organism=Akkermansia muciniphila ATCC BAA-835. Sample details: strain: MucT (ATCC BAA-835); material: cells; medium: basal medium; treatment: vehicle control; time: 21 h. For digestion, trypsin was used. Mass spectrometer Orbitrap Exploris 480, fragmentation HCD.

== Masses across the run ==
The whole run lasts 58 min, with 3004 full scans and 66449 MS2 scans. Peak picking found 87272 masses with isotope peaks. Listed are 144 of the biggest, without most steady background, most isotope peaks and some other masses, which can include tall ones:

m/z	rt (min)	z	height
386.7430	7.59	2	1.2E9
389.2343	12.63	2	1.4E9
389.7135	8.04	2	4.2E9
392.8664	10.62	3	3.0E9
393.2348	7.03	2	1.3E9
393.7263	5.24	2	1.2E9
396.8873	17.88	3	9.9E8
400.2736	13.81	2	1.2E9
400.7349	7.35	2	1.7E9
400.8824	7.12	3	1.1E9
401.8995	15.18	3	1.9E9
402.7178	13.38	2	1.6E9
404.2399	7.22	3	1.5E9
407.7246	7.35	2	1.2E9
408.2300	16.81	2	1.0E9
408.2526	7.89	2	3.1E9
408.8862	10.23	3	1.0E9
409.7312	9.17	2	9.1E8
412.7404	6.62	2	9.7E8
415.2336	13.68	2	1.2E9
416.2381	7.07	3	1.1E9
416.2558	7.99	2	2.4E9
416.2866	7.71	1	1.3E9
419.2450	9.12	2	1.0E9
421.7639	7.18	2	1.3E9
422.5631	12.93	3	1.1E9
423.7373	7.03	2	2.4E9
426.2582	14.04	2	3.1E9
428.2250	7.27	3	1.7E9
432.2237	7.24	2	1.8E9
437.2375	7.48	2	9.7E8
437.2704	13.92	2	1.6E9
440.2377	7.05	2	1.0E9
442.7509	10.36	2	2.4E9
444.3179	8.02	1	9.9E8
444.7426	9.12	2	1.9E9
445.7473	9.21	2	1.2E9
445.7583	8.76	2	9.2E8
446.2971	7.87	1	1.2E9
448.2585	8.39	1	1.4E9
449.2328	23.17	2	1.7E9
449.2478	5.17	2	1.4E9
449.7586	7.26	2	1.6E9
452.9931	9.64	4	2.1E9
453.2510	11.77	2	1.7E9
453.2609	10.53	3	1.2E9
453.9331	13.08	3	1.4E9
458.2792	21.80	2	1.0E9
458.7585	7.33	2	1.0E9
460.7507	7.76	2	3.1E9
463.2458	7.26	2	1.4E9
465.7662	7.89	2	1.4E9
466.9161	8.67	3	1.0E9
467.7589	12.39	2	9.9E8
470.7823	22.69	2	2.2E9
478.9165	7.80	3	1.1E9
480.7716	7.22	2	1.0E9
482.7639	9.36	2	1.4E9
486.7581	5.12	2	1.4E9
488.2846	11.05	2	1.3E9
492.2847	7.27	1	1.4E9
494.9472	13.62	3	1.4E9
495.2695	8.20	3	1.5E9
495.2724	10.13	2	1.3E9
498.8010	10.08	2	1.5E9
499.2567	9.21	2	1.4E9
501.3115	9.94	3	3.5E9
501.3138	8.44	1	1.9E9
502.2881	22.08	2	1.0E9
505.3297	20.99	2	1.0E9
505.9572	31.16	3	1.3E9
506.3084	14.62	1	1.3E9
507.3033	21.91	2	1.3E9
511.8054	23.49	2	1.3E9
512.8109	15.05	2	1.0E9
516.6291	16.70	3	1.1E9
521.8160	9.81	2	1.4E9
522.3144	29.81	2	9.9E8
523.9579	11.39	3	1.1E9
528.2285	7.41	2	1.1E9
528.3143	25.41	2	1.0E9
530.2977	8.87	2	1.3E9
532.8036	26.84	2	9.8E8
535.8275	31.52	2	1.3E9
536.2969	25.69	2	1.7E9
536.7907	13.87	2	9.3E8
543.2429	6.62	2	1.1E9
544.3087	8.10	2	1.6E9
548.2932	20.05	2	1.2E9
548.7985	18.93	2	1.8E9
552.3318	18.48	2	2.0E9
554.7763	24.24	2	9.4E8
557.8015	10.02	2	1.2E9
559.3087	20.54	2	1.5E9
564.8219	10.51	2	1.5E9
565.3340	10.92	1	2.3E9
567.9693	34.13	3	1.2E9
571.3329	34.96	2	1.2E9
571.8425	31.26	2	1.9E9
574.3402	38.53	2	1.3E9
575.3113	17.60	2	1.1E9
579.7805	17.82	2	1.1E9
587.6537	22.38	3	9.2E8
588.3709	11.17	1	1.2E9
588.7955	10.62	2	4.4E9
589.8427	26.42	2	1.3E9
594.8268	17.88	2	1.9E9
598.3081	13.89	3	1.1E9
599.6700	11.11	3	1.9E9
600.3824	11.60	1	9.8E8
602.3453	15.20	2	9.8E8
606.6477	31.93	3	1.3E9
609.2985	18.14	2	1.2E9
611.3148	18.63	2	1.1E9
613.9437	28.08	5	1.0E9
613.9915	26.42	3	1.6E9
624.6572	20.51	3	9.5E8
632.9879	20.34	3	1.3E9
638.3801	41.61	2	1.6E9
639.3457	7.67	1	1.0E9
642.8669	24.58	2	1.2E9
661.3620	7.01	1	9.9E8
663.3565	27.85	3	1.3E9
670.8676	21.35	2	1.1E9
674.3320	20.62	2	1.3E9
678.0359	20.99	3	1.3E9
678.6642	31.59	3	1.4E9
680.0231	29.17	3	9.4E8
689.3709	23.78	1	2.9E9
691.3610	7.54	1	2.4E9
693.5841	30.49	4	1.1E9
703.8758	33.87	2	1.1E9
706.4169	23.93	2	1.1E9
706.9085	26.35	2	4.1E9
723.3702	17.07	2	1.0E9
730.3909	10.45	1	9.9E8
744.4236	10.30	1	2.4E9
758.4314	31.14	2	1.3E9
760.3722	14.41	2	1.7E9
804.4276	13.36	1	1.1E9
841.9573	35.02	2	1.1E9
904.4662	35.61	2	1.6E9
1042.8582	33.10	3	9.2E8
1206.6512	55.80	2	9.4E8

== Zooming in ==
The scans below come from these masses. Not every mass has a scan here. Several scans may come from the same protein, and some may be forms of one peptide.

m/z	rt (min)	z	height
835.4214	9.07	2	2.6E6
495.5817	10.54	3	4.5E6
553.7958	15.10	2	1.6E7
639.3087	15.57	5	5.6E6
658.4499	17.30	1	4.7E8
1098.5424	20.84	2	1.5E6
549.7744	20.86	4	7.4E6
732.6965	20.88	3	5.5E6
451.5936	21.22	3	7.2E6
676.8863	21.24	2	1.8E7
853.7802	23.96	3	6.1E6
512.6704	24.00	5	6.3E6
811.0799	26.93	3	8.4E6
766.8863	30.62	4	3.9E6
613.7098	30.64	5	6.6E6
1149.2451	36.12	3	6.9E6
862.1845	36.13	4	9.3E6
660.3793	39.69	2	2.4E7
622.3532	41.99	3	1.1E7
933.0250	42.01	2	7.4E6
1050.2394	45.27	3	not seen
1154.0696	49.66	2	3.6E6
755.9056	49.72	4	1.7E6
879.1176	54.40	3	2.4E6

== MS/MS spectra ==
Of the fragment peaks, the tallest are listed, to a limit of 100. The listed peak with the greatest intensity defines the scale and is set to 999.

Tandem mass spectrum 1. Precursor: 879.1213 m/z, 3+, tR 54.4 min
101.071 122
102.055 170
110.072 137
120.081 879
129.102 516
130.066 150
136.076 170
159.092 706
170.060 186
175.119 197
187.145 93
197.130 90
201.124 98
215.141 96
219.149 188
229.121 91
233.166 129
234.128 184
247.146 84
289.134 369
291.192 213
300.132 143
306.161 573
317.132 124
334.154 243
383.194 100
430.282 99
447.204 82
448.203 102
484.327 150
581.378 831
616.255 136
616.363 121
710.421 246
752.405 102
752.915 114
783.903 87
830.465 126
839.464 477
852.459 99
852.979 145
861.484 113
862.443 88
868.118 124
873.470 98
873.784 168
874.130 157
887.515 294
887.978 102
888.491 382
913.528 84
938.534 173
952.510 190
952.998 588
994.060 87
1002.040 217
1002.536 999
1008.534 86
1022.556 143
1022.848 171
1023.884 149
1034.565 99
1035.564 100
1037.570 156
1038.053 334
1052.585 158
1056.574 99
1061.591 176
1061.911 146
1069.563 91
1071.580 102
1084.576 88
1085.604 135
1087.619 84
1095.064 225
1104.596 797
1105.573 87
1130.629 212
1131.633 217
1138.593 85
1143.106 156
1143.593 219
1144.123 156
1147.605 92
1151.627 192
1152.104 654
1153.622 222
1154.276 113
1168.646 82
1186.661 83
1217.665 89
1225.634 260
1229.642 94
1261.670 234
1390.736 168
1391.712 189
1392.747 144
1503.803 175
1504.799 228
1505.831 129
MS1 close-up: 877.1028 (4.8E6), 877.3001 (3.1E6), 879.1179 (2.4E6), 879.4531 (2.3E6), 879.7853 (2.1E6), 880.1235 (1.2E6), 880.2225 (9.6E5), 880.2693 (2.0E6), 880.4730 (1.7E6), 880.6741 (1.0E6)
Peak identities: {"y1+ +R": 175.119, "y4+ +ALA": 430.282, "y5+ +W": 616.363, "y8+ +GTL": 887.515, "y9+ +D": 1002.536, "y10+ +K": 1130.629, "y11+ +M": 1261.670, "y12+ +E": 1390.736, "y13+ +L": 1503.803, "y13++": 752.405, "y15++ +TV": 852.459, "y16++ +A": 887.978, "y17++ +E": 952.510, "y18++ +V": 1002.040, "y19++ +A": 1037.570, "b2+ +WF": 334.154, "b3+ +N": 448.203, "y21-NH3++": 1143.106, "b5-NH3+": 616.255, "a2+": 306.161, "int(NNA)": 300.132, "int(FNNA)": 447.204, "immonium E": 102.055, "immonium F": 120.081, "immonium W": 159.092, "y10+ iso1": 1131.633, "y13+ iso1": 1504.799}
Call: WFNNAVEATVLEMKDGTLWALAR, probability 0.99
From: exo-alpha-sialidase (Amuc_1547, B2ULI1)

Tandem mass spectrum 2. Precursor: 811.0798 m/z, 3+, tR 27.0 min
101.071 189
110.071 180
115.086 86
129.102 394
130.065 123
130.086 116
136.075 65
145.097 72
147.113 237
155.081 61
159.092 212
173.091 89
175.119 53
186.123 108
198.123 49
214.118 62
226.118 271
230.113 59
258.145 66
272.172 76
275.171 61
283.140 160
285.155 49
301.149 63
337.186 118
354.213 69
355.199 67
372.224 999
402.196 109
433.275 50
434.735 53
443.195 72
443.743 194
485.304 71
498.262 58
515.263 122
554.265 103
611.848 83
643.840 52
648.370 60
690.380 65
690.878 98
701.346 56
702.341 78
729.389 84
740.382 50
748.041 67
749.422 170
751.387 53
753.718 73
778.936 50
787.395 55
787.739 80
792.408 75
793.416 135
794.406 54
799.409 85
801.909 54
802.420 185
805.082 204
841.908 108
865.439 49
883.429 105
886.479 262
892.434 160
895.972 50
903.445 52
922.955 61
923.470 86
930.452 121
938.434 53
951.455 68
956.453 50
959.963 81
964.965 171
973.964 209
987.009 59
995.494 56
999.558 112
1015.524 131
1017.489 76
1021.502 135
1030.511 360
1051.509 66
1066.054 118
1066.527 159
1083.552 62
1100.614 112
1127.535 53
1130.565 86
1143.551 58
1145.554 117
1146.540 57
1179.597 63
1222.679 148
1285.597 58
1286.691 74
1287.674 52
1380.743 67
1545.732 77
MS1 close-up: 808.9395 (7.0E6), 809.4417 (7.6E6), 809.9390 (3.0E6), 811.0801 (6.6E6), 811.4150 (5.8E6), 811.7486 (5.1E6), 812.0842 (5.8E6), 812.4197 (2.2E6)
Peak identities: {"y1+ +K": 147.113, "y2+ +Q": 275.171, "y3+ +P": 372.224, "y4+ +I": 485.304, "y5+ +Y": 648.370, "y6+ +T": 749.422, "y7+ +H": 886.479, "y7++": 443.743, "y8+ +I": 999.558, "y9+ +T": 1100.614, "y10+ +W": 1286.691, "y10++": 643.840, "y12++ +SQ": 751.387, "y14++ +LD": 865.439, "y15++ +D": 922.955, "y16++ +K": 987.009, "y17++ +G": 1015.524, "y18++ +T": 1066.054, "y19+++ +Q": 753.718, "y20+++ +T": 787.395, "b2+ +AT": 173.091, "b3+ +Q": 301.149, "b4+ +T": 402.196, "b7+ +GKD": 702.341, "b9+ +LD": 930.452, "b10+ +S": 1017.489, "b11+ +Q": 1145.554, "b14+ +WTI": 1545.732, "b15++ +H": 841.908, "b16++ +T": 892.434, "b17++ +Y": 973.964, "b18++ +I": 1030.511, "y1-H2O+": 129.102, "y1-NH3+": 130.086, "y2-NH3+": 258.145, "y3-H2O+": 354.213, "y3-NH3+": 355.199, "y7-H2O++": 434.735, "b2-H2O+": 155.081, "b3-H2O+": 283.140, "b6-H2O++": 285.155, "b11-H2O+": 1127.535, "b16-H2O++": 883.429, "b17-H2O++": 964.965, "b18-H2O++": 1021.502, "a2+": 145.097, "prec-H2O+++": 805.082, "int(GK)": 186.123, "int(PQ-CO)": 198.123, "int(PQ)": 226.118, "int(TQ)": 230.113, "int(IHTY)": 515.263, "immonium Q": 101.071, "immonium H": 110.071, "immonium Y": 136.075, "immonium W": 159.092}
Call: ATQTGKDLDSQWTIHTYIPQK, probability 0.99
From: exo-alpha-sialidase (Amuc_1547, B2ULI1)

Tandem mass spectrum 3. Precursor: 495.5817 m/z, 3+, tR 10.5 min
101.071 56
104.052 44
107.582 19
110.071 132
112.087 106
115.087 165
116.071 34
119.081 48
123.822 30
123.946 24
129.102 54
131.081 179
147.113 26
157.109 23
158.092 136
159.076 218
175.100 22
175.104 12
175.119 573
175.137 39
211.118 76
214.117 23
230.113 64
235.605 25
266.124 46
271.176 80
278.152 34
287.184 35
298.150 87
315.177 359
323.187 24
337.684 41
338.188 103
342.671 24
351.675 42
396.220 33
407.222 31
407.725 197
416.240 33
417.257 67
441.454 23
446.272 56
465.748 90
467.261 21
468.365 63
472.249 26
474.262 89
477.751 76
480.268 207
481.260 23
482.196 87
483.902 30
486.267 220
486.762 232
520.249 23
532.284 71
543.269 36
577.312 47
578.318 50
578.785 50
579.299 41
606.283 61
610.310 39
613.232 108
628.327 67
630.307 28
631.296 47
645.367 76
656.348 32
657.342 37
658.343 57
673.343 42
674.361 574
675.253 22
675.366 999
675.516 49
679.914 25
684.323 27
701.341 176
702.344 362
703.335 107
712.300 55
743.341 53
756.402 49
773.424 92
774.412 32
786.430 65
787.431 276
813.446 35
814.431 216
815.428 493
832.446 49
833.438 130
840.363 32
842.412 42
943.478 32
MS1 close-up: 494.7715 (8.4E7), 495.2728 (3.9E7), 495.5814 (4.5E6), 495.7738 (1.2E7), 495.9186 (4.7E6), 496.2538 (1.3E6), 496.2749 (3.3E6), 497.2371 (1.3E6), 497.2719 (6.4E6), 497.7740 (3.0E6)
Peak identities: {"y1+ +R": 175.119, "y3+ +KN": 417.257, "y4+ +D": 532.284, "y5+ +L": 645.367, "y5++": 323.187, "y6+ +Q": 773.424, "y10++": 610.310, "b2+ +HQ": 266.124, "b4+ +SE": 482.196, "b5+ +M": 613.232, "b6+ +V": 712.300, "b7+ +Q": 840.363, "y1-H2O+": 157.109, "y1-NH3+": 158.092, "y6-NH3+": 756.402, "immonium Q": 101.071, "immonium M": 104.052, "immonium H": 110.071, "immonium R-NH3": 112.087}
Call: HQSEMVQLDKNR, probability 0.99
From: exo-alpha-sialidase (Amuc_1547, B2ULI1)
Another precursor seems to contribute: SARPMSALR, charge 2, m/z 494.78; its peaks: b2+ 159.076, b3+ 315.177, y4+ 446.272, b5+ 543.269, y5+ 577.312, y6+ 674.361, b7+ 701.341

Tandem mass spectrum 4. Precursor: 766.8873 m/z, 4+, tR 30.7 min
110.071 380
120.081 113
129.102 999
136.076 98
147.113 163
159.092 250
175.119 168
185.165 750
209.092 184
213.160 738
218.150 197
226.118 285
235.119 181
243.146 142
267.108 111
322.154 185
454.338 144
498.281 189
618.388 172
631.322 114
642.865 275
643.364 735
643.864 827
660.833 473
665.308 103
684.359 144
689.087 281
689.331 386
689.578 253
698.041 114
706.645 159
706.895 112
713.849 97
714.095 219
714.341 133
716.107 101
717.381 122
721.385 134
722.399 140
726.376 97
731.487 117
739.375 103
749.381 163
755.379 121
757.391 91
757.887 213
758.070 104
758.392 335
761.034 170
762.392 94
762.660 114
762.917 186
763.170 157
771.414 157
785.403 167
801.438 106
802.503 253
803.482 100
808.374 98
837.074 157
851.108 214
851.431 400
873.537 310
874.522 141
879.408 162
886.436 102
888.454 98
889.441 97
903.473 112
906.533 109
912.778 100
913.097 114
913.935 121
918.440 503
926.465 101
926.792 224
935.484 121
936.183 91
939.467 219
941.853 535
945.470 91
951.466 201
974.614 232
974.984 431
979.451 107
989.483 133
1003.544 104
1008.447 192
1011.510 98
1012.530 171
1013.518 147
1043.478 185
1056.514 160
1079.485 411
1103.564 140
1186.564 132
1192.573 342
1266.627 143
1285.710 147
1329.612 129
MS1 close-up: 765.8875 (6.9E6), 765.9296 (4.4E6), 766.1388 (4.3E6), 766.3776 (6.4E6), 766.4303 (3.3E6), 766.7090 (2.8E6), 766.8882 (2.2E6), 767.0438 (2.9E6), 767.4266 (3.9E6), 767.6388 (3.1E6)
Peak identities: {"y1+ +R": 175.119, "y4+ +HVS": 498.281, "y5+ +W": 684.359, "y6+ +T": 785.403, "y9+ +GGL": 1012.530, "y12+ +SDD": 1329.612, "y12++": 665.308, "y22++": 1186.564, "y23+++ +H": 837.074, "y25+++ +PF": 918.440, "y26+++ +V": 951.466, "y26++++": 713.849, "b2+ +VI": 213.160, "b12-H2O+": 1192.573, "b17-NH3++": 903.473, "a2+": 185.165, "prec-H2O++++": 762.392, "immonium H": 110.071, "immonium F": 120.081, "immonium W": 159.092, "y26++++ iso1": 714.095, "y26++++ iso2": 714.341}
Call: VIVPFHNMGGGTKFHISDDGGLTWHVSR, probability 0.90
From: exo-alpha-sialidase (Amuc_1547, B2ULI1)

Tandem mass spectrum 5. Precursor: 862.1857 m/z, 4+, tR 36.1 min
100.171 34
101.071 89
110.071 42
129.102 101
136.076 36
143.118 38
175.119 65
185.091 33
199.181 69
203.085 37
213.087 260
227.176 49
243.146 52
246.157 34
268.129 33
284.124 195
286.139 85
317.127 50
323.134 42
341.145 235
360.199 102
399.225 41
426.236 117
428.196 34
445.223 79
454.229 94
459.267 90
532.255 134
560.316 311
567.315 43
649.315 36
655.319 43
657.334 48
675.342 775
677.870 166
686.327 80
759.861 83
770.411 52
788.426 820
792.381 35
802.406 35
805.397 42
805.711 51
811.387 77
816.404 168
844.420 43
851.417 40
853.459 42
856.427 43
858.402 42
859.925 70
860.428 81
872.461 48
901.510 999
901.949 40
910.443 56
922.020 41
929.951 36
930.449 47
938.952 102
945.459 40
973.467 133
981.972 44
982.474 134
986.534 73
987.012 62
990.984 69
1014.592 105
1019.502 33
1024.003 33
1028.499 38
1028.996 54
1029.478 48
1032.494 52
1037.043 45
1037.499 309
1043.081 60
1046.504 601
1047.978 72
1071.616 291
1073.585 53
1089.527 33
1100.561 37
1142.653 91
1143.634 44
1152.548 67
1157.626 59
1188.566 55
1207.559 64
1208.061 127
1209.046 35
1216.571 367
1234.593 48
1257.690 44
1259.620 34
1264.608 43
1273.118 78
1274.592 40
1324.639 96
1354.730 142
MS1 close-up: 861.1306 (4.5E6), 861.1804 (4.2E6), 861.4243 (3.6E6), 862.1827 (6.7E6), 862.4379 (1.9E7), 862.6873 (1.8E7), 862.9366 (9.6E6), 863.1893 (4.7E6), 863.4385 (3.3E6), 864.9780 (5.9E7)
Peak identities: {"y1+ +R": 175.119, "y2+ +A": 246.157, "y3+ +N": 360.199, "y4+ +V": 459.267, "y5+ +T": 560.316, "y6+ +D": 675.342, "y7+ +L": 788.426, "y8+ +L": 901.510, "y9+ +I": 1014.592, "y10+ +G": 1071.616, "y11+ +A": 1142.653, "y12+ +D": 1257.690, "y13+ +P": 1354.730, "y13++": 677.870, "b2+ +MA": 203.085, "b3+ +N": 317.127, "b4+ +K": 445.223, "b5+ +S": 532.255, "b12+": 1234.593, "b13++ +H": 686.327, "b14++ +F": 759.861, "b15++ +I": 816.404, "b16++ +S": 859.925, "b17++ +T": 910.443, "b18++ +G": 938.952, "b19++ +S": 982.474, "b19+++": 655.319, "b20++ +Q": 1046.504, "b22++ +PD": 1152.548, "b23+++ +A": 792.381, "b24++ +G": 1216.571, "b24+++": 811.387, "b25++ +I": 1273.118, "y6-H2O+": 657.334, "y7-H2O+": 770.411, "b4-NH3+": 428.196, "b18-H2O++": 929.951, "b18-NH3++": 930.449, "b19-H2O++": 973.467, "b20-H2O++": 1037.499, "b24-H2O++": 1207.559, "b24-NH3++": 1208.061, "b25-NH3++": 1264.608, "int(SP)": 185.091, "int(IL-CO)": 199.181, "int(PD)": 213.087, "int(IL)": 227.176, "int(NK)": 243.146, "int(PDA)": 284.124, "int(QPD)": 341.145, "int(PDAGI)": 454.229, "int(PDAGIL)": 567.315, "immonium Q": 101.071, "immonium H": 110.071, "immonium Y": 136.076, "b16++ iso1": 860.428}
Call: MANKSPNGASYIHFISTGSQPDAGILLDTVNAR, probability 0.99
From: exo-alpha-sialidase (Amuc_1547, B2ULI1)

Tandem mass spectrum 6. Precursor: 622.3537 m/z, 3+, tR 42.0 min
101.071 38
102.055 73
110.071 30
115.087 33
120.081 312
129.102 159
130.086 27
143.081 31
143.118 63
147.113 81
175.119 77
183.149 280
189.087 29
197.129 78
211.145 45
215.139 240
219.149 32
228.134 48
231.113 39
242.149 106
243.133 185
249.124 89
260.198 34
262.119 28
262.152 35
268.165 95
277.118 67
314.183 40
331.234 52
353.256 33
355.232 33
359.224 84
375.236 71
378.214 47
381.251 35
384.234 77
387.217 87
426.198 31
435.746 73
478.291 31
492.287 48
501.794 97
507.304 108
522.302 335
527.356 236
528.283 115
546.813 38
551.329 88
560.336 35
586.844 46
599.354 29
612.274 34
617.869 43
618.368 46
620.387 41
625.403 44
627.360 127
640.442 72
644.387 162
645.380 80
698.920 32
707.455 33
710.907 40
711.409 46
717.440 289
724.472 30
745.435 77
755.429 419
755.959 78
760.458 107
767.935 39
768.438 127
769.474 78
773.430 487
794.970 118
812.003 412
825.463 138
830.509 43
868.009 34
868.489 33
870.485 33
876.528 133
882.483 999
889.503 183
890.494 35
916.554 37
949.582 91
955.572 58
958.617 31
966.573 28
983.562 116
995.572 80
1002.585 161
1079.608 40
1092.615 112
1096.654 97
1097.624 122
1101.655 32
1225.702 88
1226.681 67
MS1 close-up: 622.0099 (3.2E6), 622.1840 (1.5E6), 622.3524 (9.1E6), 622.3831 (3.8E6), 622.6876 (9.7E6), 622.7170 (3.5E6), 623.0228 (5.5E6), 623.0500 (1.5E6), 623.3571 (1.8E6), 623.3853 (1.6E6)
Peak identities: {"y1+ +R": 175.119, "y2+ +S": 262.152, "y3+ +L": 375.236, "y4+ +F": 522.302, "y6+ +FV": 768.438, "y7+ +G": 825.463, "y8+ +G": 882.483, "y9+ +I": 995.572, "y10+ +P": 1092.615, "y10++": 546.813, "y14++": 794.970, "y15++ +F": 868.489, "b2+ +EF": 277.118, "b5+ +IRV": 645.380, "b6+ +Q": 773.430, "b6++": 387.217, "b7+ +P": 870.485, "b7++": 435.746, "b8+ +I": 983.562, "b8++": 492.287, "b10+ +GG": 1097.624, "b4-H2O+": 528.283, "b5-H2O+": 627.360, "b5-H2O++": 314.183, "b6-H2O+": 755.429, "b6-H2O++": 378.214, "b10-H2O+": 1079.608, "b11-H2O+": 1226.681, "a1+": 102.055, "a2+": 249.124, "a6+": 745.435, "a8+": 955.572, "int(PI-CO)": 183.149, "int(PI)": 211.145, "int(VQ)": 228.134, "int(GGF)": 262.119, "int(PIG)": 268.165, "int(RVQ)": 384.234, "immonium Q": 101.071, "immonium F": 120.081}
Call: EFIRVQPIGGFVFLSR, probability 0.99
From: exo-alpha-sialidase (Amuc_1547, B2ULI1)
Another precursor seems to contribute: LEIIRVPGAFEIPVAIK, charge 3, m/z 622.38; its peaks: y1+ 147.113, b2+ 243.133, y2+ 260.198, y3+ 331.234, y5+ 527.356, b5+ 625.403, y6+ 640.442, b6+ 724.472, y8+ 916.554, b9+ 949.582, b10+ 1096.654

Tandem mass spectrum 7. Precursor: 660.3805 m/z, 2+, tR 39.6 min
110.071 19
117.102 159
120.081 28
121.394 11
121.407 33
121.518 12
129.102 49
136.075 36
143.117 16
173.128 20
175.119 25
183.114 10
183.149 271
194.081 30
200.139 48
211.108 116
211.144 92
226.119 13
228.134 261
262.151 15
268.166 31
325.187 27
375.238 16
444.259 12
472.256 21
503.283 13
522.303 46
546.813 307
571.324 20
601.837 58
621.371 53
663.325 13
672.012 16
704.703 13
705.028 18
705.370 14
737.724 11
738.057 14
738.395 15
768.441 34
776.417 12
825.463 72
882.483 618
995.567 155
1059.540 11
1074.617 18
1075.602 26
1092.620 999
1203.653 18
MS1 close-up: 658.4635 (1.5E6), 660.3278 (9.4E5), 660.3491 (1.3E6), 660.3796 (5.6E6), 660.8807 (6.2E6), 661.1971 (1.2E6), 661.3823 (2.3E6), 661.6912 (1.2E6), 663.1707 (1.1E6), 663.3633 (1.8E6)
Compared with scan 6, the neutral mass is about 545.29 Da lighter. Recurring here: scan 6's y3+, y4+, y6+, y7+, y8+, y9+, y10+ and y10++. Shifted by that mass: scan 6's b6+ to 228.134 (b2+ here), b7+ to 325.187 (b3+ here).
Peak identities: {"y1+ +R": 175.119, "y2+ +S": 262.151, "y3+ +L": 375.238, "y4+ +F": 522.303, "y5+ +V": 621.371, "y6+ +F": 768.441, "y7+ +G": 825.463, "y8+ +G": 882.483, "y9+ +I": 995.567, "y10+ +P": 1092.620, "y10++": 546.813, "b2+ +VQ": 228.134, "b3+ +P": 325.187, "y10-H2O+": 1074.617, "y10-NH3+": 1075.602, "y11-NH3+": 1203.653, "y11-H2O++": 601.837, "b2-NH3+": 211.108, "a2+": 200.139, "int(PI-CO)": 183.149, "int(PI)": 211.144, "int(QP)": 226.119, "int(PIG)": 268.166, "int(PIGGF)": 472.256, "int(PIGGFV)": 571.324, "immonium F": 120.081}
Call: VQPIGGFVFLSR, probability 0.99
From: exo-alpha-sialidase (Amuc_1547, B2ULI1)

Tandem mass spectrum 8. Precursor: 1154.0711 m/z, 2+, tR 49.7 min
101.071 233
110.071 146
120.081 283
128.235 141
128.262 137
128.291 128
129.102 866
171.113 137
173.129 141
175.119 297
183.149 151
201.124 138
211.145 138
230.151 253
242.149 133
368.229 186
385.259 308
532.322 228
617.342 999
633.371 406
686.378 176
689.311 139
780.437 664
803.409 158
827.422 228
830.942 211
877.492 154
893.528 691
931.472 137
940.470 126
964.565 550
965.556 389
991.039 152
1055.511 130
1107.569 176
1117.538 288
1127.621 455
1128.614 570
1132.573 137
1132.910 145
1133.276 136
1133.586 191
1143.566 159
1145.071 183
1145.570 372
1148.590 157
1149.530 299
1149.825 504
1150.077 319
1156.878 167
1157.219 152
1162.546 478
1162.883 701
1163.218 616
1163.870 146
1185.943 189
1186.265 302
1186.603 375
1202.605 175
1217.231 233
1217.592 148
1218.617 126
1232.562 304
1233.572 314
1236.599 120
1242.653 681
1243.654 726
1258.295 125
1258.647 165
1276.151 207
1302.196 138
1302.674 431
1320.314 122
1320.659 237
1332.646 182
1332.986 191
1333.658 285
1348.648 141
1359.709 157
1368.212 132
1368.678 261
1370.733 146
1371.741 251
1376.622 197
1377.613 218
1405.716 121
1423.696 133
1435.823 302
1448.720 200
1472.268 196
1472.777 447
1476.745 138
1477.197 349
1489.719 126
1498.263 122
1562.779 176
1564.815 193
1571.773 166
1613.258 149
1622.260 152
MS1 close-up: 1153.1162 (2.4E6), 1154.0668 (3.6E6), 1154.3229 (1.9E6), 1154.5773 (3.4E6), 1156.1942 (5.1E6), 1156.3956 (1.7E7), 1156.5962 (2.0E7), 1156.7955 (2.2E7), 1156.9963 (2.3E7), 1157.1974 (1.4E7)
Peak identities: {"y1+ +R": 175.119, "b5+": 617.342, "b7+ +GE": 803.409, "b8+ +Q": 931.472, "b10+ +AD": 1117.538, "b11+ +D": 1232.562, "b13+ +SG": 1376.622, "b14+ +L": 1489.719, "prec-H2O++": 1145.071, "prec-NH3++": 1145.570, "immonium Q": 101.071, "immonium F": 120.081, "b11+ iso1": 1233.572}
Call: FRVVDGEQADDSGLQVSLTDR, probability 0.90
From: exo-alpha-sialidase (Amuc_1547, B2ULI1)

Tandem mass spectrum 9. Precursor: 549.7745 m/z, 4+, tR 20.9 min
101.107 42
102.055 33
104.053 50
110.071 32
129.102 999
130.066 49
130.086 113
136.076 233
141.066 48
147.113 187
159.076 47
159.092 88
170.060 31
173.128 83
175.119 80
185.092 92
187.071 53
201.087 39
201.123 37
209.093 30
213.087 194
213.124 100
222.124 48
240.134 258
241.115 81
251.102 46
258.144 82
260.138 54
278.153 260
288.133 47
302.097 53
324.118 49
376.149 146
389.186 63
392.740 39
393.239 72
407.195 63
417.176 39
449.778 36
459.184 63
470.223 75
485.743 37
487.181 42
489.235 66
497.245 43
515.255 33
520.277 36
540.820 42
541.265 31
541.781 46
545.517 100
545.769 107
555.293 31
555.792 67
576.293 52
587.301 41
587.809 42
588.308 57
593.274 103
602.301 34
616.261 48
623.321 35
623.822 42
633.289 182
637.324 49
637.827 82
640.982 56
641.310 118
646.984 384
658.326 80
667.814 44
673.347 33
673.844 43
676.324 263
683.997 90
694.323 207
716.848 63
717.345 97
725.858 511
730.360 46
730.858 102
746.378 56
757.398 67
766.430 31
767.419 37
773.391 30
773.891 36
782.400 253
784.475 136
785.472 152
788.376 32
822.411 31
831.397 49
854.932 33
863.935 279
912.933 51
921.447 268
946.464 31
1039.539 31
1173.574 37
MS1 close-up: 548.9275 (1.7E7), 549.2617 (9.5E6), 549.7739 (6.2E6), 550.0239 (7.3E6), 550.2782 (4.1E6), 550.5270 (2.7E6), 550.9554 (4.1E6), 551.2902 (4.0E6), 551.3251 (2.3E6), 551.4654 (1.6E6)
Peak identities: {"y1+ +K": 147.113, "y2+ +M": 278.153, "y3+ +E": 407.195, "y4+ +W": 593.274, "y5+ +T": 694.323, "y6+ +K": 822.411, "y8++ +NG": 497.245, "y11++ +SRD": 676.324, "y12++ +V": 725.858, "y13++ +L": 782.400, "y14++ +Y": 863.935, "y14+++": 576.293, "y15++ +D": 921.447, "y16+++ +P": 646.984, "b2+ +KE": 258.144, "b4+ +PD": 470.223, "b5+ +Y": 633.289, "b6+ +L": 746.378, "b10++": 602.301, "b17+++": 683.997, "y1-H2O+": 129.102, "y1-NH3+": 130.086, "y3-H2O+": 389.186, "y4-H2O++": 288.133, "y11-NH3++": 667.814, "y12-H2O++": 716.848, "y12-NH3++": 717.345, "y13-H2O++": 773.391, "y13-NH3++": 773.891, "y14-H2O++": 854.932, "y15-NH3++": 912.933, "b2-H2O+": 240.134, "b2-NH3+": 241.115, "b5-NH3+": 616.261, "a1+": 101.107, "prec-NH3++++": 545.517, "int(PD-CO)": 185.092, "int(PD)": 213.087, "int(PDY)": 376.149, "int(TWE)": 417.176, "int(PDYL)": 489.235, "immonium E": 102.055, "immonium M": 104.053, "immonium Y": 136.076, "immonium W": 159.092, "prec-NH3++++ iso1": 545.769}
Call: KEPDYLVSRDNGKTWEMK, probability 0.99
From: exo-alpha-sialidase (Amuc_1547, B2ULI1)

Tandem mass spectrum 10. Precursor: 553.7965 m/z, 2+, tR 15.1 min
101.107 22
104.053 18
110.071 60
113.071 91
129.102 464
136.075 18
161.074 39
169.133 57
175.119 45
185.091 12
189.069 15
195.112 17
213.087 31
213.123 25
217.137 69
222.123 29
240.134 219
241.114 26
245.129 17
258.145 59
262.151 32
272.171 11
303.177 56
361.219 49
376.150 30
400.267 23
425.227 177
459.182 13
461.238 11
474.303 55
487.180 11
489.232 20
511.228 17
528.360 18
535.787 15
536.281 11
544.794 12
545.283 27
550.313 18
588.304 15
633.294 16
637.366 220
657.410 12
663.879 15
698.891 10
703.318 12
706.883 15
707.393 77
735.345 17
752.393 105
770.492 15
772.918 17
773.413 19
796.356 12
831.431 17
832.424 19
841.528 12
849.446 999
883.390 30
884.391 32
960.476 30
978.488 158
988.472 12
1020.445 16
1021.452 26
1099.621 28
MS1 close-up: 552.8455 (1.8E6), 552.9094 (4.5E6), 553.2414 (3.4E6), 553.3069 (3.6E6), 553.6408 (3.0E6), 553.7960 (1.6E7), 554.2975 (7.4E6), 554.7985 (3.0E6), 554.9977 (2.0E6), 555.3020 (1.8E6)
Peak identities: {"y1+ +R": 175.119, "y2+ +S": 262.151, "y3+ +V": 361.219, "y4+ +L": 474.303, "y5+ +Y": 637.366, "y6+ +D": 752.393, "y7+ +P": 849.446, "y7++": 425.227, "y8+ +E": 978.488, "b2+ +KE": 258.145, "y7-H2O+": 831.431, "y7-NH3+": 832.424, "y8-H2O+": 960.476, "b2-H2O+": 240.134, "a1+": 101.107, "prec-H2O++": 544.794, "prec-NH3++": 545.283, "int(PD-CO)": 185.091, "int(PD)": 213.087, "int(PDY)": 376.150, "int(PDYL)": 489.232, "int(PDYLV)": 588.304, "immonium Y": 136.075}
Call: KEPDYLVSR, probability 0.99
From: exo-alpha-sialidase (Amuc_1547, B2ULI1)
Another precursor seems to contribute: GMM[+15.9949]STIHSYTNDQR, charge 3, m/z 552.91; its peaks: b2+ 189.069, y2+ 303.177, y5+ 633.294, y6+ 796.356, y7+ 883.390, y8+ 1020.445

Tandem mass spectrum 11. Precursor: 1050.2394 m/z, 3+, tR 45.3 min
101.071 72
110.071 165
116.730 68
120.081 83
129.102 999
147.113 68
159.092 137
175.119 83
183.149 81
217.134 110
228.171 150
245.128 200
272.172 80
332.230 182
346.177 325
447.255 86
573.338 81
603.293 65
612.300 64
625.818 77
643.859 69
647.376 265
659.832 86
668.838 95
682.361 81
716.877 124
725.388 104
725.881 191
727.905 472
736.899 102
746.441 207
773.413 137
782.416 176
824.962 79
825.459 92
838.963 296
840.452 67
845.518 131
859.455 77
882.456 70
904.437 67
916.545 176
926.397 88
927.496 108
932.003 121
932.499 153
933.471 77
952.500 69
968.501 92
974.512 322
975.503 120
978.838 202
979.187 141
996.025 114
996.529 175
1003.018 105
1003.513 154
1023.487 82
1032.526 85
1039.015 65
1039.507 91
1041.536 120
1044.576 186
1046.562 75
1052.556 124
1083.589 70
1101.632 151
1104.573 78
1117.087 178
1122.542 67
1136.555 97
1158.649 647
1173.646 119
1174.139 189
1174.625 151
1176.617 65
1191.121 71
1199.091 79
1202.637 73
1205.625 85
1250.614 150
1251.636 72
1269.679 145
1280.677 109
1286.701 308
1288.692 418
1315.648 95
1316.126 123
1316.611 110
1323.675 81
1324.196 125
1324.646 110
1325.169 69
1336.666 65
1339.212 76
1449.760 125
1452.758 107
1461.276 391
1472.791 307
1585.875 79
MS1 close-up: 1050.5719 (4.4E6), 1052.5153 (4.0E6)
Peak identities: {"y1+ +K": 147.113, "y3+ +GK": 332.230, "y4+ +D": 447.255, "y6+ +SL": 647.376, "y7+ +V": 746.441, "y8+ +V": 845.518, "y9+ +A": 916.545, "y11+ +GQ": 1101.632, "y12+ +G": 1158.649, "y13+ +Q": 1286.701, "y13++": 643.859, "y14+ +W": 1472.791, "y14++": 736.899, "y15+ +L": 1585.875, "y24++": 1288.692, "y25++ +T": 1339.212, "y27++ +PF": 1461.276, "y27+++": 974.512, "b2+ +KV": 228.171, "b5+ +PFT": 573.338, "b11+": 1250.614, "b11++": 625.818, "b12++ +I": 682.361, "b13++ +S": 725.881, "b14++ +L": 782.416, "b15++ +L": 838.963, "b16++ +W": 932.003, "b17++ +Q": 996.025, "b20++ +GGQ": 1117.087, "y1-H2O+": 129.102, "y13-NH3+": 1269.679, "y14-H2O++": 727.905, "y22-H2O++": 1202.637, "y27-NH3++": 1452.758, "b10-NH3+": 1104.573, "b13-H2O++": 716.877, "b14-H2O++": 773.413, "prec-NH3+++": 1044.576, "int(PF-CO)": 217.134, "int(PF)": 245.128, "int(PFT)": 346.177, "immonium Q": 101.071, "immonium H": 110.071, "immonium F": 120.081, "immonium W": 159.092, "b16++ iso1": 932.499, "b17++ iso1": 996.529}
Call: KVPFTPGAWHEISLLWQGGQAVVSLDGKK, probability 0.99
From: exo-alpha-sialidase (Amuc_1547, B2ULI1)

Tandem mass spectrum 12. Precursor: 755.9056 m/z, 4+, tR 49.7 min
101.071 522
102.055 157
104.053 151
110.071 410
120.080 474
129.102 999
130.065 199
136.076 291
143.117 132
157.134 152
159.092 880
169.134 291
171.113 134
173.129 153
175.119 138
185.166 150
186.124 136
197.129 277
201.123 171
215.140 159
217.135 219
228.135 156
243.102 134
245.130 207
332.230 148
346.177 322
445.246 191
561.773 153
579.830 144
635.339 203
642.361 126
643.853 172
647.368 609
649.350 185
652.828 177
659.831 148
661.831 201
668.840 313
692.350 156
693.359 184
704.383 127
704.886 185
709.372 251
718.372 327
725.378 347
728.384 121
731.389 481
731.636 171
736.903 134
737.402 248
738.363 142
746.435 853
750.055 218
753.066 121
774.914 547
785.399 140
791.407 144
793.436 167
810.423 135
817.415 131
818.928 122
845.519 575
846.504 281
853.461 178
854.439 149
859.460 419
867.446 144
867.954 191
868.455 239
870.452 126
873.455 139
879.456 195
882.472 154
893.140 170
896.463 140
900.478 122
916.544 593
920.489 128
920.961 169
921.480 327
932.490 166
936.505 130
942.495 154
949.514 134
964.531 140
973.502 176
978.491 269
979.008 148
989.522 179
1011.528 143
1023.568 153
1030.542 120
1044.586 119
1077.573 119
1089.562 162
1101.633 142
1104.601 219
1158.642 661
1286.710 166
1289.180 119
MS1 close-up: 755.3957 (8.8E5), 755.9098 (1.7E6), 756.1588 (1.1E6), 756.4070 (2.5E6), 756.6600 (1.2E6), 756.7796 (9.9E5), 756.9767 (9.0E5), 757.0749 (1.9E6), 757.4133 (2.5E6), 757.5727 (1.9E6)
Against scan 11, the neutral mass is about 128.10 Da lighter. Shared peaks include that scan's y7+, y8+, y9+, y11+, y12+, y13+, y13++ and y14++. Moved by the same mass, divided by the ion's charge: scan 11's b5+ to 445.246 (b4+ here), b11++ to 561.773 (b10++ here), b13++ to 661.831 (b12++ here), b14++ to 718.372 (b13++ here), b15++ to 774.914 (b14++ here).
Peak identities: {"y3+ +GKK": 332.230, "y6+ +SLD": 647.368, "y7+ +V": 746.435, "y8+ +V": 845.519, "y9+ +A": 916.544, "y10+ +Q": 1044.586, "y11+ +G": 1101.633, "y12+ +G": 1158.642, "y12++": 579.830, "y13+ +Q": 1286.710, "y13++": 643.853, "y14++ +W": 736.903, "y15++ +L": 793.436, "y24+++": 859.460, "y25+++ +T": 893.140, "b2+ +VP": 197.129, "b4+ +FT": 445.246, "b10++": 561.773, "b12++ +IS": 661.831, "b13++ +L": 718.372, "b14++ +L": 774.914, "b15++ +W": 867.954, "y1-H2O+": 129.102, "y13-NH3++": 635.339, "y14-NH3++": 728.384, "b12-H2O++": 652.828, "b13-H2O++": 709.372, "a2+": 169.134, "int(AV-CO)": 143.117, "int(AV)": 171.113, "int(IS-CO)": 173.129, "int(GK)": 186.124, "int(IS)": 201.123, "int(PF-CO)": 217.135, "int(PF)": 245.130, "int(PFT)": 346.177, "immonium Q": 101.071, "immonium E": 102.055, "immonium H": 110.071, "immonium F": 120.080, "immonium W": 159.092, "b15++ iso1": 868.455}
Call: VPFTPGAWHEISLLWQGGQAVVSLDGKK, probability 0.99
From: exo-alpha-sialidase (Amuc_1547, B2ULI1)

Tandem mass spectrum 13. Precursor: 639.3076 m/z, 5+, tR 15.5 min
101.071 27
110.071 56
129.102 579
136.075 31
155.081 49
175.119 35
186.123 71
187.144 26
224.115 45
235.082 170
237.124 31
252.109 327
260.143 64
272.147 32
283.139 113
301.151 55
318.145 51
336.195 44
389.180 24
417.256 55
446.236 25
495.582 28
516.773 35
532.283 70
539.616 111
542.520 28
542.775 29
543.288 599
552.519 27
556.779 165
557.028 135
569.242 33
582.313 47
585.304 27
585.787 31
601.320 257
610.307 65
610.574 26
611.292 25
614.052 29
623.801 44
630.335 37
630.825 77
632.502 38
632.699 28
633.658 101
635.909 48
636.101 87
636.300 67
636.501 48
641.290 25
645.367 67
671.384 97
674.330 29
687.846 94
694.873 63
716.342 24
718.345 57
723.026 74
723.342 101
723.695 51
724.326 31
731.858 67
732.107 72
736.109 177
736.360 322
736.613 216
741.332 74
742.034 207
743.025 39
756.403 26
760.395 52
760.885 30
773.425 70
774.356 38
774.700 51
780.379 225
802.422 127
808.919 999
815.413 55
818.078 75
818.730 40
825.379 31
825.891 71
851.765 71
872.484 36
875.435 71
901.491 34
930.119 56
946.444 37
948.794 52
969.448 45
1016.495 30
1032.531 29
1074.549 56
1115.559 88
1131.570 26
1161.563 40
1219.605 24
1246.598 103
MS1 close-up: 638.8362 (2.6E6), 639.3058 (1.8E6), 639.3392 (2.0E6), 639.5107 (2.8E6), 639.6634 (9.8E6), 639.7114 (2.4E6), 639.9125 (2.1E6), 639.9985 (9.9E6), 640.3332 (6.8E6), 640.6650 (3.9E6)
Against scan 3, the neutral mass is about 1707.78 Da heavier. Recurring here: scan 3's y1+, y3+, y4+, y5+, y6+ and y10++.
Peak identities: {"y1+ +R": 175.119, "y3+ +KN": 417.256, "y4+ +D": 532.283, "y5+ +L": 645.367, "y6+ +Q": 773.425, "y7+ +V": 872.484, "y10+ +SEM": 1219.605, "y10++": 610.307, "y11++ +Q": 674.330, "y12+++ +H": 495.582, "y18+++": 723.026, "y19+++ +G": 742.034, "y20+++ +D": 780.379, "y21+++ +L": 818.078, "y22+++ +T": 851.765, "y23+++ +A": 875.435, "y25+++ +GY": 948.794, "b2+ +NH": 252.109, "b5+ +PGY": 569.242, "b7+ +AT": 741.332, "b9+ +LD": 969.448, "b21+++": 774.356, "y6-NH3+": 756.403, "y9-NH3+": 1115.559, "y20-NH3++": 1161.563, "b2-NH3+": 235.082, "a2+": 224.115, "prec-NH3^5": 635.909, "int(PGY)": 318.145, "int(PGYA)": 389.180, "immonium Q": 101.071, "immonium H": 110.071, "immonium Y": 136.075}
Call: NHPGYATLDGPEDRGKHQSEMVQLDKNR, probability 0.90
From: exo-alpha-sialidase (Amuc_1547, B2ULI1)
Another precursor seems to contribute: DGKPMKVEMVMKPSPSR, charge 3, m/z 639.66; its peaks: b3+ 301.151, y4+ 446.236, y5+ 543.288, y6+ 671.384, y7+ 802.422, y8+ 901.491, b9+ 1016.495, y9+ 1032.531, b11+ 1246.598

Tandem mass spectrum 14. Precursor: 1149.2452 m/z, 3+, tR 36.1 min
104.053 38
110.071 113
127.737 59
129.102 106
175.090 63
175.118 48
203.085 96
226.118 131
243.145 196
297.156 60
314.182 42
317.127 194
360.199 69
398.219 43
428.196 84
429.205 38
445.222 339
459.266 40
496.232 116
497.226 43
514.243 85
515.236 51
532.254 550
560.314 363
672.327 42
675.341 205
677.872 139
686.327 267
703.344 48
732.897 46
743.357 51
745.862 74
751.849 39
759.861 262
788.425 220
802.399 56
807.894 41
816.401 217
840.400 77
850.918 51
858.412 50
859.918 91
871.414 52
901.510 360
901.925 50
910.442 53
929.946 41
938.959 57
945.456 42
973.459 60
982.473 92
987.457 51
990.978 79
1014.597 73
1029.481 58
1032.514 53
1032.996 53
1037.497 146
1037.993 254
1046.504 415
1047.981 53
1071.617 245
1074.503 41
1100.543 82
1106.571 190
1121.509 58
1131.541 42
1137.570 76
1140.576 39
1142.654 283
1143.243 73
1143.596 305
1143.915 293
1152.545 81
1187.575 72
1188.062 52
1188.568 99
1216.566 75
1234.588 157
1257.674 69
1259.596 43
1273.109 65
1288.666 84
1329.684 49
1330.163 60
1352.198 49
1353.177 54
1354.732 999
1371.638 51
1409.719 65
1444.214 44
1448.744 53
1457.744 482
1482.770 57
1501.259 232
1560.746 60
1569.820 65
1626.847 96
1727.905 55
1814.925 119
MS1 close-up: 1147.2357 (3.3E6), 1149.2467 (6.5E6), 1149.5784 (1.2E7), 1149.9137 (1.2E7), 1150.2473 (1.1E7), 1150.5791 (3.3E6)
The same neutral mass as scan 5, at another charge and at about the same time. Shared peaks include that scan's y7+, y8+, y9+, y10+, y11+, y12+, y13+ and y13++.
Peak identities: {"y1+ +R": 175.118, "y3+ +NA": 360.199, "y4+ +V": 459.266, "y5+ +T": 560.314, "y6+ +D": 675.341, "y7+ +L": 788.425, "y8+ +L": 901.510, "y9+ +I": 1014.597, "y10+ +G": 1071.617, "y11+ +A": 1142.654, "y12+ +D": 1257.674, "y13+ +P": 1354.732, "y13++": 677.872, "y15+ +SQ": 1569.820, "y16+ +G": 1626.847, "y17+ +T": 1727.905, "y18+ +S": 1814.925, "y21++ +HFI": 1106.571, "y26++": 1352.198, "y28++ +PN": 1457.744, "y29++ +S": 1501.259, "b2+ +MA": 203.085, "b3+ +N": 317.127, "b4+ +K": 445.222, "b5+ +S": 532.254, "b7+ +PN": 743.357, "b9+ +GA": 871.414, "b11+ +SY": 1121.509, "b12+ +I": 1234.588, "b13+ +H": 1371.638, "b13++": 686.327, "b14++ +F": 759.861, "b15++ +I": 816.401, "b16++ +S": 859.918, "b17++ +T": 910.442, "b18++ +G": 938.959, "b19++ +S": 982.473, "b20++ +Q": 1046.504, "b22++ +PD": 1152.545, "b23++ +A": 1188.062, "b24++ +G": 1216.566, "b25++ +I": 1273.109, "y14-H2O++": 732.897, "y28-H2O++": 1448.744, "b4-NH3+": 428.196, "b5-H2O+": 514.243, "b15-NH3++": 807.894, "b16-H2O++": 850.918, "b17-NH3++": 901.925, "b18-H2O++": 929.946, "b19-H2O++": 973.459, "b20-H2O++": 1037.497, "b20-NH3++": 1037.993, "a2+": 175.090, "prec-H2O+++": 1143.243, "int(QP)": 226.118, "int(NK)": 243.145, "int(ANK)": 314.182, "int(IHF)": 398.219, "immonium M": 104.053, "immonium H": 110.071, "b23++ iso1": 1188.568}
Call: MANKSPNGASYIHFISTGSQPDAGILLDTVNAR, probability 0.99
From: exo-alpha-sialidase (Amuc_1547, B2ULI1)

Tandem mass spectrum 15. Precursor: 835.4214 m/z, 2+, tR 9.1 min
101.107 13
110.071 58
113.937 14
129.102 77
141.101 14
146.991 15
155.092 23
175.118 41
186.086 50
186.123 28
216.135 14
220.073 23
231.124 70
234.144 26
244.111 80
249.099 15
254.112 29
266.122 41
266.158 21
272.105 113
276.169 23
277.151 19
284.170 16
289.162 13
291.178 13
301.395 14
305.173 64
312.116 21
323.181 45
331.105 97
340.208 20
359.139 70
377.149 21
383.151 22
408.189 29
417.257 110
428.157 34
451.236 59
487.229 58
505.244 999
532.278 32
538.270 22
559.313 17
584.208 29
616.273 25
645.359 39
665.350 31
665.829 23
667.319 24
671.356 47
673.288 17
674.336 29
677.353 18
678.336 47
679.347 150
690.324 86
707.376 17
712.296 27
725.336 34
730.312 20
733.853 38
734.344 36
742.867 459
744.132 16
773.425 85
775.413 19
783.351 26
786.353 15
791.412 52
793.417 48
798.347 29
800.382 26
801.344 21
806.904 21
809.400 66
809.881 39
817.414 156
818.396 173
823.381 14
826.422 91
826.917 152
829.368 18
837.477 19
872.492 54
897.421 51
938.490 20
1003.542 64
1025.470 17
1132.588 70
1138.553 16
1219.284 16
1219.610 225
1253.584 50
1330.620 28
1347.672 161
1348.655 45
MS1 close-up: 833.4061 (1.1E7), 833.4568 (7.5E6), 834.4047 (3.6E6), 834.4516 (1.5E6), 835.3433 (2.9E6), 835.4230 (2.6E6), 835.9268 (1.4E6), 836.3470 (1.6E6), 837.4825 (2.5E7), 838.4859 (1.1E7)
Against scan 3, the neutral mass is about 185.10 Da heavier. Recurring here: scan 3's y1+, y3+, y4+, y5+ and y6+. Moved by the same mass: that scan's b2+ to 451.236 (b4+ here), b5+ to 798.347 (b7+ here), b6+ to 897.421 (b8+ here), b7+ to 1025.470 (b9+ here).
Peak identities: {"y1+ +R": 175.118, "y2+ +N": 289.162, "y3+ +K": 417.257, "y4+ +D": 532.278, "y5+ +L": 645.359, "y6+ +Q": 773.425, "y7+ +V": 872.492, "y8+ +M": 1003.542, "y9+ +E": 1132.588, "y10+ +S": 1219.610, "y11+ +Q": 1347.672, "y11++": 674.336, "y12++ +H": 742.867, "y13++ +K": 806.904, "b2+ +GK": 186.123, "b3+ +H": 323.181, "b4+ +Q": 451.236, "b5+ +S": 538.270, "b6+ +E": 667.319, "b7+ +M": 798.347, "b8+ +V": 897.421, "b9+ +Q": 1025.470, "b10+ +L": 1138.553, "b11+ +D": 1253.584, "y11-NH3+": 1330.620, "y11-NH3++": 665.829, "y12-H2O++": 733.853, "y12-NH3++": 734.344, "b3-H2O+": 305.173, "prec-H2O++": 826.422, "prec-NH3++": 826.917, "immonium K": 101.107, "immonium H": 110.071}
Call: GKHQSEMVQLDKNR, probability 0.90
From: exo-alpha-sialidase (Amuc_1547, B2ULI1)

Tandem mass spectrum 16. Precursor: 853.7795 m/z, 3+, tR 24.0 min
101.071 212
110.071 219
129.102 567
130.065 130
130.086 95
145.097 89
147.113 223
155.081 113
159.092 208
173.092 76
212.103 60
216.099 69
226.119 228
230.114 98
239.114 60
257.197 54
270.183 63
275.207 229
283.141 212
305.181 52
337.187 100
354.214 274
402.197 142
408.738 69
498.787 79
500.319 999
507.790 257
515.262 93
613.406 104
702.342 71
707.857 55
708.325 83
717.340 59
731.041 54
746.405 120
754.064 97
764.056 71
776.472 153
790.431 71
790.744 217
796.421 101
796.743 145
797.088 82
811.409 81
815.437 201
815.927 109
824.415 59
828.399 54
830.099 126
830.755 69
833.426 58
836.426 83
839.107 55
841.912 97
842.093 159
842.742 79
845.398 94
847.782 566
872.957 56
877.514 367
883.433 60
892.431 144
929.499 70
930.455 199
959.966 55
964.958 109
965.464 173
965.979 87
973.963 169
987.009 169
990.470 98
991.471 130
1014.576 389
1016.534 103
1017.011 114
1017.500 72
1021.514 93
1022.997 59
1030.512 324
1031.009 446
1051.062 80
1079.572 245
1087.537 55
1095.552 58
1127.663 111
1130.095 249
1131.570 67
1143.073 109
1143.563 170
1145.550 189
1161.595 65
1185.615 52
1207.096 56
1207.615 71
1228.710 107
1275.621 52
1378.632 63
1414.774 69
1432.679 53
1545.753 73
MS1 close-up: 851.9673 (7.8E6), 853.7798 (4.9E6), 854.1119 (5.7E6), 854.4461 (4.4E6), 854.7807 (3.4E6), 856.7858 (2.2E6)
Compared with scan 2, this peptide measures about 128.10 Da heavier. Recurring here: that scan's b10+, b11+, b14+, b15++, b16++, b17++, b18++ and y1+. Shifted by that mass: that scan's y3+ to 500.319 (y4+ here), y4+ to 613.406 (y5+ here), y5+ to 776.472 (y6+ here), y6+ to 877.514 (y7+ here), y7+ to 1014.576 (y8+ here).
Peak identities: {"y1+ +K": 147.113, "y2+ +K": 275.207, "y4+ +PQ": 500.319, "y5+ +I": 613.406, "y6+ +Y": 776.472, "y7+ +T": 877.514, "y8+ +H": 1014.576, "y8++": 507.790, "y9+ +I": 1127.663, "y10+ +T": 1228.710, "y11+ +W": 1414.774, "y14++ +DSQ": 872.957, "y15++ +L": 929.499, "y16++ +D": 987.009, "y17++ +K": 1051.062, "y18++ +G": 1079.572, "y19++ +T": 1130.095, "y20+++ +Q": 796.421, "y21+++ +T": 830.099, "b2+ +AT": 173.092, "b4+ +QT": 402.197, "b7+ +GKD": 702.342, "b8+ +L": 815.437, "b9+ +D": 930.455, "b10+ +S": 1017.500, "b11+ +Q": 1145.550, "b13+ +WT": 1432.679, "b14+ +I": 1545.753, "b15++ +H": 841.912, "b16++ +T": 892.431, "b17++ +Y": 973.963, "b18++ +I": 1030.512, "b20++ +PQ": 1143.073, "b21++ +K": 1207.096, "y1-H2O+": 129.102, "y1-NH3+": 130.086, "y2-H2O+": 257.197, "y8-H2O++": 498.787, "y20-NH3++": 1185.615, "b2-H2O+": 155.081, "b3-H2O+": 283.141, "b13-NH3++": 708.325, "b16-H2O++": 883.433, "b17-H2O++": 964.958, "b17-NH3++": 965.464, "b18-H2O++": 1021.514, "a2+": 145.097, "prec-H2O+++": 847.782, "int(TQ-H2O)": 212.103, "int(SQ)": 216.099, "int(PQ)": 226.119, "int(TQ)": 230.114, "int(HT)": 239.114, "int(PQK)": 354.214, "int(IHTY)": 515.262, "immonium Q": 101.071, "immonium H": 110.071, "immonium W": 159.092, "b18++ iso1": 1031.009}
Call: ATQTGKDLDSQWTIHTYIPQKK, probability 0.99
From: exo-alpha-sialidase (Amuc_1547, B2ULI1)

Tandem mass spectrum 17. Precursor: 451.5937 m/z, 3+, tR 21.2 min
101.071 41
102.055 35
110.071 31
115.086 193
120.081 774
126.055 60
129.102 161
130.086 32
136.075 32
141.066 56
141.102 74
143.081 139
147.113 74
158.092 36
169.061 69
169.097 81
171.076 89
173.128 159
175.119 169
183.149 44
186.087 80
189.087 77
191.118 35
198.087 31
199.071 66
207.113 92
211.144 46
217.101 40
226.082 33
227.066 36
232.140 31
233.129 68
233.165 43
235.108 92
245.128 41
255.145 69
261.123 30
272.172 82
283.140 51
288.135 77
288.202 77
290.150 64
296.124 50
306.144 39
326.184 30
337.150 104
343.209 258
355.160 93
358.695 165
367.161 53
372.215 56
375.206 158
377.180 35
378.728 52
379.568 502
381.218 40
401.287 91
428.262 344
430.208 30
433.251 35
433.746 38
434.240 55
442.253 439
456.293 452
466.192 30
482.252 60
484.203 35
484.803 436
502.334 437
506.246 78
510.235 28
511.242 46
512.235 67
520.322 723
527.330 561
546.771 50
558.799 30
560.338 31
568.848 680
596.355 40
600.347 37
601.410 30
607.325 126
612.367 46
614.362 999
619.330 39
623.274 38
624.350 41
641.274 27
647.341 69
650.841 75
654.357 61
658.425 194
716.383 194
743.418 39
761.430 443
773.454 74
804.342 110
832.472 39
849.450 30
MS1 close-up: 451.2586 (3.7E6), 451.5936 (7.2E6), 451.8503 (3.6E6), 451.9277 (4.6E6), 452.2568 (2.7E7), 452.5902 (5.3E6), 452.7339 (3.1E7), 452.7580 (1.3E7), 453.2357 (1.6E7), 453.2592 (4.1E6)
Peak identities: {"y1+ +R": 175.119, "y5+": 600.347, "y6++ +R": 378.728, "y7++ +V": 428.262, "y8++ +I": 484.803, "y9++ +A": 520.322, "y10++ +P": 568.848, "y10+++": 379.568, "y11++ +S": 612.367, "b8++": 434.240, "y1-NH3+": 158.092, "y10-NH3++": 560.338, "b2-H2O+": 199.071, "b3-H2O+": 296.124, "b4-H2O+": 367.161, "b8-H2O+": 849.450, "a1+": 102.055, "a2+": 189.087}
Call: ESPAIVRNPLTR, probability 0.99
From: exo-alpha-sialidase (Amuc_1547, B2ULI1)

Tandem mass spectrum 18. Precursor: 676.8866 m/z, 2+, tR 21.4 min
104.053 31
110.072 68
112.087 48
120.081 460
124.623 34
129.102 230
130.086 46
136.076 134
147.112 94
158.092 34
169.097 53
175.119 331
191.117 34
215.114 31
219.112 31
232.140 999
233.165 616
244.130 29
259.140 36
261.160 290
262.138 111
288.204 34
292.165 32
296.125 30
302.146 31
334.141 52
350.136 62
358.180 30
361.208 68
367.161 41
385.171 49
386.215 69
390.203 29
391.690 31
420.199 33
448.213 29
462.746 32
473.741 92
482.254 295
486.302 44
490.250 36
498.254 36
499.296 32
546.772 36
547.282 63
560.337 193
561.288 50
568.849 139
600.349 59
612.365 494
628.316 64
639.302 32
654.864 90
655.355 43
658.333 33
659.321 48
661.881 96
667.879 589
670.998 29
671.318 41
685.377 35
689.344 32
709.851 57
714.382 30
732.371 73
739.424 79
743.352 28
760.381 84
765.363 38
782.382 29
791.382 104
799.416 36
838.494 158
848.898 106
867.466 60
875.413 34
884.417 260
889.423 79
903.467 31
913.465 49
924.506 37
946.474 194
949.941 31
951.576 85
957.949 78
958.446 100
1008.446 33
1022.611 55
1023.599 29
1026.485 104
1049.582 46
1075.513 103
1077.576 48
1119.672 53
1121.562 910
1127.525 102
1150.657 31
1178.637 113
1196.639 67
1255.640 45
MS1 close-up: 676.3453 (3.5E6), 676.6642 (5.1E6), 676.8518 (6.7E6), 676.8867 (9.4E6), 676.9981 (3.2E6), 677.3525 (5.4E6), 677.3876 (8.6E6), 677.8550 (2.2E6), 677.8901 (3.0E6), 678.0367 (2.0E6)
The same neutral mass as scan 17, at another charge and at about the same time. The peaks in common include scan 17's y1+, y5+, y10++ and y11++.
Peak identities: {"y1+ +R": 175.119, "y4+ +PLT": 486.302, "y5+ +N": 600.349, "y10++": 568.849, "y11++ +S": 612.365, "b4+": 385.171, "b5+ +I": 498.254, "b8+ +VRN": 867.466, "y1-NH3+": 158.092, "y2-NH3+": 259.140, "y6-NH3+": 739.424, "y7-NH3+": 838.494, "y8-NH3+": 951.576, "y9-NH3+": 1022.611, "y10-NH3+": 1119.672, "y10-NH3++": 560.337, "b3-H2O+": 296.125, "b4-H2O+": 367.161, "prec-H2O++": 667.879, "immonium R-NH3": 112.087}
Call: ESPAIVRNPLTR, probability 0.99
From: exo-alpha-sialidase (Amuc_1547, B2ULI1)
Another precursor seems to contribute: FIEPYRVTDGR, charge 2, m/z 676.85; its peaks: y2+ 232.140, b2+ 261.160, b3+ 390.203, y4+ 448.213, y5+ 547.282, b9+ 1121.562

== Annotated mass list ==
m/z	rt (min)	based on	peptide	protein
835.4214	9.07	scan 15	GKHQSEMVQLDKNR	exo-alpha-sialidase (B2ULI1)
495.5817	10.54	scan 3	HQSEMVQLDKNR	exo-alpha-sialidase (B2ULI1)
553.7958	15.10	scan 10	KEPDYLVSR	exo-alpha-sialidase (B2ULI1)
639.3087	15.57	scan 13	NHPGYATLDGPEDRGKHQSEMVQLDKNR	exo-alpha-sialidase (B2ULI1)
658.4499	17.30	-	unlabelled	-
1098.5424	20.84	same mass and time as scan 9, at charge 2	KEPDYLVSRDNGKTWEMK	exo-alpha-sialidase (B2ULI1)
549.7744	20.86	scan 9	KEPDYLVSRDNGKTWEMK	exo-alpha-sialidase (B2ULI1)
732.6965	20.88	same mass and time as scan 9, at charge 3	KEPDYLVSRDNGKTWEMK	exo-alpha-sialidase (B2ULI1)
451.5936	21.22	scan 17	ESPAIVRNPLTR	exo-alpha-sialidase (B2ULI1)
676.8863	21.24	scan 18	ESPAIVRNPLTR	exo-alpha-sialidase (B2ULI1)
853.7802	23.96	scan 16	ATQTGKDLDSQWTIHTYIPQKK	exo-alpha-sialidase (B2ULI1)
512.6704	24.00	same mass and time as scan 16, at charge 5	ATQTGKDLDSQWTIHTYIPQKK	exo-alpha-sialidase (B2ULI1)
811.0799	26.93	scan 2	ATQTGKDLDSQWTIHTYIPQK	exo-alpha-sialidase (B2ULI1)
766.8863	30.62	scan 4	VIVPFHNMGGGTKFHISDDGGLTWHVSR	exo-alpha-sialidase (B2ULI1)
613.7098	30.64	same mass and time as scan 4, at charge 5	VIVPFHNMGGGTKFHISDDGGLTWHVSR	exo-alpha-sialidase (B2ULI1)
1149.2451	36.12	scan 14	MANKSPNGASYIHFISTGSQPDAGILLDTVNAR	exo-alpha-sialidase (B2ULI1)
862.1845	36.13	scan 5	MANKSPNGASYIHFISTGSQPDAGILLDTVNAR	exo-alpha-sialidase (B2ULI1)
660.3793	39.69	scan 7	VQPIGGFVFLSR	exo-alpha-sialidase (B2ULI1)
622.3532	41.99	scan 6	EFIRVQPIGGFVFLSR	exo-alpha-sialidase (B2ULI1)
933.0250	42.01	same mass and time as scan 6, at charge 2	EFIRVQPIGGFVFLSR	exo-alpha-sialidase (B2ULI1)
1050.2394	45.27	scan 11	KVPFTPGAWHEISLLWQGGQAVVSLDGKK	exo-alpha-sialidase (B2ULI1)
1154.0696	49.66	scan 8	FRVVDGEQADDSGLQVSLTDR	exo-alpha-sialidase (B2ULI1)
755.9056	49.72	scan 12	VPFTPGAWHEISLLWQGGQAVVSLDGKK	exo-alpha-sialidase (B2ULI1)
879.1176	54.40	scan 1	WFNNAVEATVLEMKDGTLWALAR	exo-alpha-sialidase (B2ULI1)

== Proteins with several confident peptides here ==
- Scans 1, 2, 3, 4, 5, 6, 7, 8, 9, 10, 11, 12, 13, 14, 15, 16, 17 and 18: 16 peptides of exo-alpha-sialidase (Amuc_1547, B2ULI1). These scans cover residues 58-75, 91-118, 166-193, 212-234, 333-360, 388-409, 474-494, 527-555 and 561-593 of its 595 residues.